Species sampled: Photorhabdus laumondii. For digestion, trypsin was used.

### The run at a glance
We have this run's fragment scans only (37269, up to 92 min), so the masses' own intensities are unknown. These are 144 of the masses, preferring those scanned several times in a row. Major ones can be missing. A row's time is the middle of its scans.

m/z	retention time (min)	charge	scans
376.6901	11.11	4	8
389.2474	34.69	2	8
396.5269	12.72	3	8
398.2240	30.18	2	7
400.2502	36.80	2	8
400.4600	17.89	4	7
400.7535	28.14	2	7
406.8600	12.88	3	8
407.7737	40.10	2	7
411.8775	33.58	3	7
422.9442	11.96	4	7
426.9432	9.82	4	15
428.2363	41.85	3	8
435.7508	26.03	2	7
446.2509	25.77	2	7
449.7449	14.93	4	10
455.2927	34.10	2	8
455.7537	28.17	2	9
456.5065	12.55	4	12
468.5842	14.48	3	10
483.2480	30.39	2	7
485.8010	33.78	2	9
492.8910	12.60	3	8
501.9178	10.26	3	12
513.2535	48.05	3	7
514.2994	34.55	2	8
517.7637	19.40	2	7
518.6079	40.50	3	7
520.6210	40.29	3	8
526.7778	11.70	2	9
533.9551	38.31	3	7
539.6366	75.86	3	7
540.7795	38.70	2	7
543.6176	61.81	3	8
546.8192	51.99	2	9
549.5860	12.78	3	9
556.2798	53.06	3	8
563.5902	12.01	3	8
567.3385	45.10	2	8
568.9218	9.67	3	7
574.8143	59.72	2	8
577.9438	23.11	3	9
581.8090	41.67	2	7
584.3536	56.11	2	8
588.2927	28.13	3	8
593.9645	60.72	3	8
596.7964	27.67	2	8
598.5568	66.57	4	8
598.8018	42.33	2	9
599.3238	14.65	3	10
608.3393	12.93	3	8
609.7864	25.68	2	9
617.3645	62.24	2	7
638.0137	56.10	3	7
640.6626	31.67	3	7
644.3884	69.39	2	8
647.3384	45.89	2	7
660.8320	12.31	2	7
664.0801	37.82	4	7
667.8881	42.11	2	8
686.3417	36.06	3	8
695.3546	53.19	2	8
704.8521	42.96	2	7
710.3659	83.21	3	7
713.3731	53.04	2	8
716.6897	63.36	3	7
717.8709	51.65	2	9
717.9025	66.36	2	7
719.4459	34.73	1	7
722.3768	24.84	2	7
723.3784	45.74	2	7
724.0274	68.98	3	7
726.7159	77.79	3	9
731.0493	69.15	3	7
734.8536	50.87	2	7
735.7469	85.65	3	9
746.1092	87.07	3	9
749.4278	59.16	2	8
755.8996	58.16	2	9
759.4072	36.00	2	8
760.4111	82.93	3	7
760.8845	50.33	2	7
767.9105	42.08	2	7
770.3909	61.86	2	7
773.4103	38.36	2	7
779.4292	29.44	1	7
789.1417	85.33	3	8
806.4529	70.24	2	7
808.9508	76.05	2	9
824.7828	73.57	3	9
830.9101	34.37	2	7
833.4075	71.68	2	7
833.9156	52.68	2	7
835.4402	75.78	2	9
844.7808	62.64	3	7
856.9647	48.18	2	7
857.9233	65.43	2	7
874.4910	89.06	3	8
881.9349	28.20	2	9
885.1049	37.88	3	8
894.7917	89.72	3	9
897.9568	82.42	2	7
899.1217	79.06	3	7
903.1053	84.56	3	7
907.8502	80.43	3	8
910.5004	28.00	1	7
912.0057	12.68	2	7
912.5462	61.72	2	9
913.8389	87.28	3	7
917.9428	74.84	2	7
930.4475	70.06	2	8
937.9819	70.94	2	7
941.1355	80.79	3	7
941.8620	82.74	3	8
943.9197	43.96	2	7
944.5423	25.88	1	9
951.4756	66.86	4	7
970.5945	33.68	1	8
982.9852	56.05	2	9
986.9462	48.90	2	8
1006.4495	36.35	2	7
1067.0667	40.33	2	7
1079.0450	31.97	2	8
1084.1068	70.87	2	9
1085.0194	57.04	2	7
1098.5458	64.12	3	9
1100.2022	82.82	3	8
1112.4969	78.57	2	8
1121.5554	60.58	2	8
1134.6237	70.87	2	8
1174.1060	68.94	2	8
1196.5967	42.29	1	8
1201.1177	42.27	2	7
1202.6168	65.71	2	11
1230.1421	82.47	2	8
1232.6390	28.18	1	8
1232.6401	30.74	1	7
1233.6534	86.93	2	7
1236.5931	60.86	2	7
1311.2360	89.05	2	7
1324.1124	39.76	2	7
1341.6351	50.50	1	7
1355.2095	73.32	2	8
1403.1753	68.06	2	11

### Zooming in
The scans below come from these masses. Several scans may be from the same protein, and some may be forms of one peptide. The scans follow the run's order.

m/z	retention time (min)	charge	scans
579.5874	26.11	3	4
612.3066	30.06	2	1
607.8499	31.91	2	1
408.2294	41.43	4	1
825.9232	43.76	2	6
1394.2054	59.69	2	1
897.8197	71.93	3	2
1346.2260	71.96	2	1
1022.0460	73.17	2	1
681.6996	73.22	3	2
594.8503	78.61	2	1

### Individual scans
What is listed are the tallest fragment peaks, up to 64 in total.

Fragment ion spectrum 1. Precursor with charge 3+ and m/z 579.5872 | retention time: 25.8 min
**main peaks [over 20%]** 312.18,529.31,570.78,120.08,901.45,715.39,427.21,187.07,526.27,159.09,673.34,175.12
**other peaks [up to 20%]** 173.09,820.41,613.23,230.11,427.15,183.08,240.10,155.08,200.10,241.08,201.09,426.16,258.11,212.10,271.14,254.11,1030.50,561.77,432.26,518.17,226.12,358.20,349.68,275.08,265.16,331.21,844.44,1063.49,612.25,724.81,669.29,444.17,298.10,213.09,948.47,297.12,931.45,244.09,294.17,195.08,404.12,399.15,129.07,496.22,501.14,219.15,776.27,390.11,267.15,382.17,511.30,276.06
Peak identities: no assignments
Call: unknown

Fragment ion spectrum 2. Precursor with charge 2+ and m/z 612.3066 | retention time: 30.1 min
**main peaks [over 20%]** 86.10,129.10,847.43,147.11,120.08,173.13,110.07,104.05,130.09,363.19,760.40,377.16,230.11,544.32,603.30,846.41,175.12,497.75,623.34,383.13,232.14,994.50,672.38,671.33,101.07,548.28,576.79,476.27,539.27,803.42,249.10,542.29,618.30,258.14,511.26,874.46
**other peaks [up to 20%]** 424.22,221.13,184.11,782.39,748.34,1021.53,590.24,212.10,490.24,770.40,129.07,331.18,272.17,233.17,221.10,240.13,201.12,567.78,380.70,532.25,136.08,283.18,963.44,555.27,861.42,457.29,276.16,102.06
Peak identities:
- 86.10: imm L/I
- 101.07: a2
- 102.06: imm E
- 110.07: imm H
- 120.08: imm F
- 129.07: b2
- 129.10: y1-H2O
- 130.09: y1-NH3
- 147.11: y1
- 173.13: internal-LS-CO
- 201.12: internal-LS
- 212.10: b3-H2O
- 230.11: b3
- 258.14: y2-H2O
- 276.16: y2
- 363.19: y3
- 380.70: y6++
- 424.22: y7++
- 476.27: y4
- 497.75: y8++
- 548.28: y9++
- 567.78: y10-H2O++
- 576.79: y10++
- 603.30: p-H2O++
- 623.34: y5
- 748.34: b7
- 760.40: y6
- 847.43: y7
- 861.42: b8
- 994.50: y8
Call: AGTFSHFLSEK [confident]

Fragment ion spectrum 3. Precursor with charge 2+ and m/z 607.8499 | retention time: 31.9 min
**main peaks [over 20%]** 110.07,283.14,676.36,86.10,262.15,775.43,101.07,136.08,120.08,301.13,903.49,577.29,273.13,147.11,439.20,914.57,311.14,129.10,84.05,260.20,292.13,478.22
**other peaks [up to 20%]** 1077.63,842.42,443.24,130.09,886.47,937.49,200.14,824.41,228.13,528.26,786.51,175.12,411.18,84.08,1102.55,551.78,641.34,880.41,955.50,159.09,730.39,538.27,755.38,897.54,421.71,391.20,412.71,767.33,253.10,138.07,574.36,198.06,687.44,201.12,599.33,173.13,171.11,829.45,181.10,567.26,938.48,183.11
Peak identities:
- 84.05: imm Q-NH3
- 84.08: imm K-NH3
- 86.10: imm L/I
- 101.07: imm Q
- 110.07: imm H
- 129.10: y1-H2O
- 130.09: y1-NH3
- 136.08: imm Y
- 147.11: y1
- 173.13: internal-SI-CO
- 183.11: internal-SI-H2O
- 200.14: internal-QV-CO
- 201.12: internal-SI
- 228.13: internal-QV
- 260.20: y2
- 273.13: a2
- 292.13: internal-YQ
- 301.13: b2
- 391.20: internal-YQV
- 411.18: b3-H2O
- 412.71: b7-H2O++
- 421.71: b7++
- 528.26: b4
- 574.36: y5
- 599.33: p-NH3++
- 641.34: b5
- 687.44: y6
- 755.38: b6
- 786.51: y7
- 824.41: b7-H2O
- 842.42: b7
- 897.54: y8-NH3
- 914.57: y8
- 937.49: b8-H2O
- 938.48: b8-NH3
- 955.50: b8
- 1077.63: y9
Call: HYQVINSIIK [confident]

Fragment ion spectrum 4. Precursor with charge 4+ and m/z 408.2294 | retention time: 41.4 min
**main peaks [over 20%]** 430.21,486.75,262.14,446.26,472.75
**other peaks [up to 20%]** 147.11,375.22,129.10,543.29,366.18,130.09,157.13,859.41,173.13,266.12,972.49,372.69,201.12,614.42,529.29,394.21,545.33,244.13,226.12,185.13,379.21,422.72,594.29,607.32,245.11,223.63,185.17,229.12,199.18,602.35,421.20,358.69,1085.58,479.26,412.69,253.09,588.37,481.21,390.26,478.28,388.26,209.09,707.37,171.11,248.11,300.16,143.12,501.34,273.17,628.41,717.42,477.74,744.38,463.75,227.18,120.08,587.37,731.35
Peak identities:
- 129.10: y1-H2O
- 130.09: y1-NH3
- 143.12: internal-VA-CO
- 147.11: y1
- 157.13: internal-AI-CO
- 171.11: internal-VA
- 185.13: internal-AI
- 199.18: internal-LL-CO
- 201.12: internal-VE-CO
- 223.63: y4++
- 227.18: internal-LL
- 229.12: internal-VE
- 244.13: y2-H2O
- 245.11: y2-NH3
- 248.11: b3-H2O
- 253.09: internal-HD
- 262.14: y2
- 266.12: b3
- 273.17: y5++
- 300.16: internal-AID
- 366.18: internal-VEH
- 372.69: b7++
- 375.22: y3
- 379.21: b4
- 421.20: b8-H2O++
- 430.21: b8++
- 446.26: y4
- 477.74: b9-H2O++
- 479.26: internal-HLVE
- 481.21: internal-VEHD
- 486.75: b9++
- 543.29: b10++
- 545.33: y5
- 607.32: b6
- 744.38: b7
- 859.41: b8
- 972.49: b9
- 1085.58: b10
Call: GAHLVEHDLLVAIDK [confident]

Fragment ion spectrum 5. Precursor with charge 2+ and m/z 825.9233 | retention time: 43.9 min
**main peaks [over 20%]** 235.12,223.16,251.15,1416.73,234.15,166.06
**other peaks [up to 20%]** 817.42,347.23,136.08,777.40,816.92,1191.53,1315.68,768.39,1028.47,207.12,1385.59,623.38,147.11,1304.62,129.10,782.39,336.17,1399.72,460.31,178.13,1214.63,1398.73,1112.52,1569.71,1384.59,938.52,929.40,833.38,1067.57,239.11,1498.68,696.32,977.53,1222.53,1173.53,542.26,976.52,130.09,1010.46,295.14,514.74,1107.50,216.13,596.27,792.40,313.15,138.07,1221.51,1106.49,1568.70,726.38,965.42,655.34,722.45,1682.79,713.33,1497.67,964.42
Peak identities: no assignments
Call: unknown

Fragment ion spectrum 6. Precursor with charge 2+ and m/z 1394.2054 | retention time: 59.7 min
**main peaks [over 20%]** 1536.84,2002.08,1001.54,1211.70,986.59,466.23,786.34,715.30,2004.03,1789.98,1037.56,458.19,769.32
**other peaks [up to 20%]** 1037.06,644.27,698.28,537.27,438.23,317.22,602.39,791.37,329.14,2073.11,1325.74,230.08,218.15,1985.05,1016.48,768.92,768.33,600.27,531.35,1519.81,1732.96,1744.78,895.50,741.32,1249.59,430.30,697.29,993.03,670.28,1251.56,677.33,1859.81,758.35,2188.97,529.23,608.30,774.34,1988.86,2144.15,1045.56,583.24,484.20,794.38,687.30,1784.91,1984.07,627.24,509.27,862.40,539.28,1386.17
Peak identities:
- 218.15: y2
- 230.08: b2
- 317.22: y3
- 329.14: b3
- 430.30: y4
- 458.19: b4
- 466.23: internal-PDGPV
- 531.35: y5
- 602.39: y6
- 627.24: b5-NH3
- 644.27: b5
- 687.30: a6
- 697.29: b6-H2O
- 698.28: b6-NH3
- 715.30: b6
- 758.35: a7
- 768.33: b7-H2O
- 768.92: y15++
- 769.32: b7-NH3
- 786.34: b7
- 895.50: y18++
- 986.59: y10
- 993.03: y20-NH3++
- 1001.54: y20++
- 1037.06: y21++
- 1037.56: y21++ 13C
- 1211.70: y12
- 1251.56: b12
- 1325.74: y13
- 1519.81: y15-NH3
- 1536.84: y15
- 1732.96: y17
- 1789.98: y18
- 1985.05: y20-NH3
- 2002.08: y20
- 2073.11: y21
- 2144.15: y22
Call: DNVEWAAPDGPVPNNPQPSSIATLVAK [confident]
Probable co-eluting peptide: KYPIVSIEDGLNESDWEGFAYQTK [z=2] - y4 539.28, b9 1045.56, y15 1744.78, y16 1859.81, y17 1988.86, y19 2188.97

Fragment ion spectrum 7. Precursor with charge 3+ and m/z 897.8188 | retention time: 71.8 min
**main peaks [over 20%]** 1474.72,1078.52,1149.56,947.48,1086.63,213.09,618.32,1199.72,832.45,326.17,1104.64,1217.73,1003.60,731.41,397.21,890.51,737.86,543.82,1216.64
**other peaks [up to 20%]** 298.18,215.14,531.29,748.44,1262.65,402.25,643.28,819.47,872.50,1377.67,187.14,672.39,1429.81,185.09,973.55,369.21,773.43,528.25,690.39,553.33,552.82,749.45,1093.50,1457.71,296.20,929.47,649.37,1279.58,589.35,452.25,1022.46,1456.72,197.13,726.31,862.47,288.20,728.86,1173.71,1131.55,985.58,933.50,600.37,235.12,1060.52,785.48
Peak identities:
- 185.09: internal-PD-CO
- 187.14: a2
- 197.13: b2-H2O
- 213.09: internal-PD
- 215.14: b2
- 235.12: internal-PH
- 288.20: y2
- 296.20: b3-H2O
- 298.18: internal-VTP
- 326.17: internal-IPD
- 397.21: internal-PDIA
- 402.25: y3
- 528.25: internal-PDIAM
- 531.29: y4
- 543.82: b11-H2O++
- 552.82: b11++
- 553.33: b11++ 13C
- 589.35: internal-PHVAAI
- 618.32: y5
- 643.28: internal-PDIAMD
- 649.37: b6
- 728.86: y13-H2O++
- 731.41: y6
- 737.86: y13++
- 748.44: b7
- 749.45: b7 13C
- 819.47: b8
- 832.45: y7
- 872.50: b9-H2O
- 890.51: b9
- 929.47: y8-H2O
- 947.48: y8
- 985.58: b10-H2O
- 1003.60: b10
- 1060.52: y9-H2O
- 1078.52: y9
- 1086.63: b11-H2O
- 1104.64: b11
- 1131.55: y10-H2O
- 1149.56: y10
- 1199.72: b12-H2O
- 1217.73: b12
- 1262.65: y11
- 1377.67: y12
- 1429.81: b14
- 1456.72: y13-H2O
- 1457.71: y13-H2O 13C
- 1474.72: y13
Call: ITVTPHVAAITIPDIAMDTISENIR [confident]

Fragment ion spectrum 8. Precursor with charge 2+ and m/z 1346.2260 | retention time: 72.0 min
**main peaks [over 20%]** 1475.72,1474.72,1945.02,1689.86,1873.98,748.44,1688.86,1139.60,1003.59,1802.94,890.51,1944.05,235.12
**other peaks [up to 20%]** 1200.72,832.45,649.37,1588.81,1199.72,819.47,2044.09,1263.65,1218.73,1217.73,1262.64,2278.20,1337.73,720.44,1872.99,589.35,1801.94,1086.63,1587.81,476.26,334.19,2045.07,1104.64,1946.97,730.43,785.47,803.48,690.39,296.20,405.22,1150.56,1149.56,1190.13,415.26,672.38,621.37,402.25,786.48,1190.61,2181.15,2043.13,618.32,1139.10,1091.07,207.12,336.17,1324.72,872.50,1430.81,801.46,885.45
Same neutral mass as scan 7, at another charge and at about the same time. The peaks in common include that scan's b11, b12, y3, y5, y7, y10, y11 and y13.
Peak identities:
- 207.12: internal-PH-CO
- 235.12: internal-PH
- 296.20: b3-H2O
- 334.19: internal-PHV
- 336.17: internal-TPH
- 402.25: y3
- 405.22: internal-PHVA
- 415.26: b4
- 476.26: internal-PHVAA
- 589.35: internal-PHVAAI
- 618.32: y5
- 621.37: a6
- 649.37: b6
- 720.44: a7
- 730.43: b7-H2O
- 748.44: b7
- 801.46: b8-H2O
- 819.47: b8
- 832.45: y7
- 872.50: b9-H2O
- 890.51: b9
- 1003.59: b10
- 1086.63: b11-H2O
- 1104.64: b11
- 1139.10: y21++
- 1149.56: y10
- 1150.56: y10 13C
- 1199.72: b12-H2O
- 1200.72: b12-H2O 13C
- 1217.73: b12
- 1218.73: b12 13C
- 1262.64: y11
- 1263.65: y11 13C
- 1474.72: y13
- 1475.72: y13 13C
- 1587.81: y14
- 1588.81: y14 13C
- 1688.86: y15
- 1689.86: y15 13C
- 1801.94: y16
- 1872.99: y17
Call: ITVTPHVAAITIPDIAMDTISENIR [confident]

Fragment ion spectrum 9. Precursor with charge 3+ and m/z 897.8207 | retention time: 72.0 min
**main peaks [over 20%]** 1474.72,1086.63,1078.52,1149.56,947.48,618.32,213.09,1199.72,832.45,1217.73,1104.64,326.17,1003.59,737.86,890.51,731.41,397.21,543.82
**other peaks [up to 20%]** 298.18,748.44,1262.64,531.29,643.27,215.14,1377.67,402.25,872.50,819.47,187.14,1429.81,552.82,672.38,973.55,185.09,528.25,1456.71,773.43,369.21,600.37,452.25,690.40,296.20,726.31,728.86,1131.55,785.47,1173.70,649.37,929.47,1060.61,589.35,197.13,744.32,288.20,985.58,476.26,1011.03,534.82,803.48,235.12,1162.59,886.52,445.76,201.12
The same neutral mass as scan 8, at another charge and at about the same time. Shared peaks include scan 8's b11, b12, y3, y5, y7, y10, y11 and y13.
Peak identities:
- 185.09: internal-PD-CO
- 187.14: a2
- 197.13: b2-H2O
- 201.12: internal-TV
- 213.09: internal-PD
- 215.14: b2
- 235.12: internal-PH
- 288.20: y2
- 296.20: b3-H2O
- 298.18: internal-VTP
- 326.17: internal-IPD
- 397.21: internal-PDIA
- 402.25: y3
- 445.76: b9++
- 476.26: internal-PHVAA
- 528.25: internal-PDIAM
- 531.29: y4
- 543.82: b11-H2O++
- 552.82: b11++
- 589.35: internal-PHVAAI
- 600.37: b12-H2O++
- 618.32: y5
- 643.27: internal-PDIAMD
- 649.37: b6
- 728.86: y13-H2O++
- 731.41: y6
- 737.86: y13++
- 748.44: b7
- 819.47: b8
- 832.45: y7
- 872.50: b9-H2O
- 890.51: b9
- 929.47: y8-H2O
- 947.48: y8
- 985.58: b10-H2O
- 1003.59: b10
- 1078.52: y9
- 1086.63: b11-H2O
- 1104.64: b11
- 1131.55: y10-H2O
- 1149.56: y10
- 1199.72: b12-H2O
- 1217.73: b12
- 1262.64: y11
- 1377.67: y12
- 1429.81: b14
- 1456.71: y13-H2O
- 1474.72: y13
Call: ITVTPHVAAITIPDIAMDTISENIR [confident]

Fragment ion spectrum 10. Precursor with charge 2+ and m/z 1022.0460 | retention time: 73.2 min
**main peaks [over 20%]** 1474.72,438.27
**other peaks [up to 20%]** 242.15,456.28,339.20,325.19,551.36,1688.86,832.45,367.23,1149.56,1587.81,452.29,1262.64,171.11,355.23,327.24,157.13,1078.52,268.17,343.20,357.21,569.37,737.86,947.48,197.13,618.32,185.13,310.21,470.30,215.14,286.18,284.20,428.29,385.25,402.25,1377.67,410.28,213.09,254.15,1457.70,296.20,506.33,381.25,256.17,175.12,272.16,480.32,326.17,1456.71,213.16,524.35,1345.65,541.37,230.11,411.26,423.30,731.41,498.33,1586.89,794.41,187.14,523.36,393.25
Relative to scan 7, the neutral mass is about 648.36 Da lighter. The peaks in common include scan 7's y7, y8, y9, y10, y11, y12, y13 and y13++. Moved by the same mass: that scan's b8 to 171.11 (b2 here), b9 to 242.15 (b3 here), b10 to 355.23 (b4 here), b11 to 456.28 (b5 here), b12 to 569.37 (b6 here).
Peak identities:
- 157.13: internal-AI-CO
- 171.11: b2
- 175.12: y1
- 185.13: internal-AI
- 187.14: internal-IT-CO
- 197.13: internal-IT-H2O
- 213.09: internal-PD
- 215.14: internal-IT
- 242.15: b3
- 256.17: internal-AAI
- 268.17: internal-AIT-H2O
- 286.18: internal-AIT
- 326.17: internal-IPD
- 327.24: a4
- 355.23: b4
- 357.21: internal-AAIT
- 402.25: y3
- 428.29: a5
- 438.27: b5-H2O
- 456.28: b5
- 541.37: a6
- 551.36: b6-H2O
- 569.37: b6
- 618.32: y5
- 731.41: y6
- 737.86: y13++
- 794.41: y14++
- 832.45: y7
- 947.48: y8
- 1078.52: y9
- 1149.56: y10
- 1262.64: y11
- 1377.67: y12
- 1456.71: y13-H2O
- 1457.70: y13-NH3
- 1474.72: y13
- 1587.81: y14
- 1688.86: y15
Call: VAAITIPDIAMDTISENIR [confident]

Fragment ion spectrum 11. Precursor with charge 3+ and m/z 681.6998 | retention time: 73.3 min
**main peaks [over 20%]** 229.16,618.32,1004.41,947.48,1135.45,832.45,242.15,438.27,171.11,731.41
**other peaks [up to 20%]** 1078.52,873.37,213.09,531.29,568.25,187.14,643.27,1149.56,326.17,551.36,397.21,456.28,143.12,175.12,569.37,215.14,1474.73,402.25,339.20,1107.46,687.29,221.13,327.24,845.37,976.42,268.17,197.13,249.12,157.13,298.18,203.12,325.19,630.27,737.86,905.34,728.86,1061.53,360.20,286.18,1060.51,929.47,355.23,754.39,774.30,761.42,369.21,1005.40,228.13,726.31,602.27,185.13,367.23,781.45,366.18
Same neutral mass as scan 10, at another charge and at about the same time. The peaks in common include scan 10's y5, y6, y7, y8, y9, y10, y13 and y13++.
Peak identities:
- 143.12: a2
- 157.13: internal-AI-CO
- 171.11: b2
- 175.12: y1
- 185.13: internal-AI
- 187.14: internal-IT-CO
- 197.13: internal-IT-H2O
- 213.09: internal-PD
- 215.14: internal-IT
- 228.13: internal-NI
- 242.15: b3
- 268.17: internal-AIT-H2O
- 286.18: internal-AIT
- 326.17: internal-IPD
- 327.24: a4
- 355.23: b4
- 397.21: internal-PDIA
- 402.25: y3
- 438.27: b5-H2O
- 456.28: b5
- 531.29: y4
- 551.36: b6-H2O
- 569.37: b6
- 618.32: y5
- 643.27: internal-PDIAMD
- 728.86: y13-H2O++
- 731.41: y6
- 737.86: y13++
- 781.45: b8
- 832.45: y7
- 929.47: y8-H2O
- 947.48: y8
- 1060.51: y9-H2O
- 1061.53: y9-H2O 13C
- 1078.52: y9
- 1149.56: y10
- 1474.73: y13
Call: VAAITIPDIAMDTISENIR [confident]

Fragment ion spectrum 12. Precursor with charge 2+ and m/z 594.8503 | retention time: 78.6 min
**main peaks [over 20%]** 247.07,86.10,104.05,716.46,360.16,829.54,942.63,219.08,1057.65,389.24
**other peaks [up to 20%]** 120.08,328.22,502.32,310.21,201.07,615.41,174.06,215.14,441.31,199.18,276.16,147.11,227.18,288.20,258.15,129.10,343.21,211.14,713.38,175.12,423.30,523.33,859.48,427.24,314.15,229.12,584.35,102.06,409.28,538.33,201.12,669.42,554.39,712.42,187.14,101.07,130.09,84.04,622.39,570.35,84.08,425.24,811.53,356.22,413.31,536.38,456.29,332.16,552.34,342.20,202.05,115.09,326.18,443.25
Peak identities:
- 84.04: imm E-H2O
- 84.08: imm K-NH3
- 86.10: imm L/I
- 102.06: imm E
- 104.05: imm M
- 129.10: y1-H2O
- 130.09: y1-NH3
- 147.11: y1
- 187.14: internal-LT-CO
- 199.18: internal-LL-CO
- 201.12: internal-DL-CO
- 215.14: internal-LT
- 219.08: a2
- 227.18: internal-LL
- 229.12: internal-DL
- 247.07: b2
- 258.15: y2-H2O
- 276.16: y2
- 310.21: internal-LLT-H2O
- 328.22: internal-LLT
- 332.16: a3
- 342.20: internal-DLL
- 356.22: internal-LLE
- 360.16: b3
- 389.24: y3
- 441.31: internal-LLTL
- 443.25: internal-DLLT
- 502.32: y4
- 615.41: y5
- 716.46: y6
- 811.53: y7-H2O
- 829.54: y7
- 942.63: y8
- 1057.65: y9
Call: MDLLTLLLEK [confident]

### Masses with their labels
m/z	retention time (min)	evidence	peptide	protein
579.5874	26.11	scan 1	no label	-
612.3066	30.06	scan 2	AGTFSHFLSEK	astE
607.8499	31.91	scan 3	HYQVINSIIK	astE
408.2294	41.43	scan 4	GAHLVEHDLLVAIDK	ghrA
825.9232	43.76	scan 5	no label	-
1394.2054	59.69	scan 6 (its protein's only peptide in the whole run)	DNVEWAAPDGPVPNNPQPSSIATLVAK	pllA (rests on one peptide)
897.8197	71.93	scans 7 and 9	ITVTPHVAAITIPDIAMDTISENIR	ghrA
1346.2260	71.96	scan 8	ITVTPHVAAITIPDIAMDTISENIR	ghrA
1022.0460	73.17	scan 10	VAAITIPDIAMDTISENIR	ghrA
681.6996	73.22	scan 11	VAAITIPDIAMDTISENIR	ghrA
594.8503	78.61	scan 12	MDLLTLLLEK	astE

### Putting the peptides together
- Scans 2, 3 and 12: 3 peptides of Succinylglutamate desuccinylase (astE, Q7N2H1). These scans cover residues 1-10, 192-202 and 252-261 of its 325 residues.
- Scans 4, 7, 8, 9, 10 and 11: 3 peptides of Glyoxylate/hydroxypyruvate reductase A (ghrA, Q7N571). These scans cover residues 229-243 and 271-295 of its 313 residues.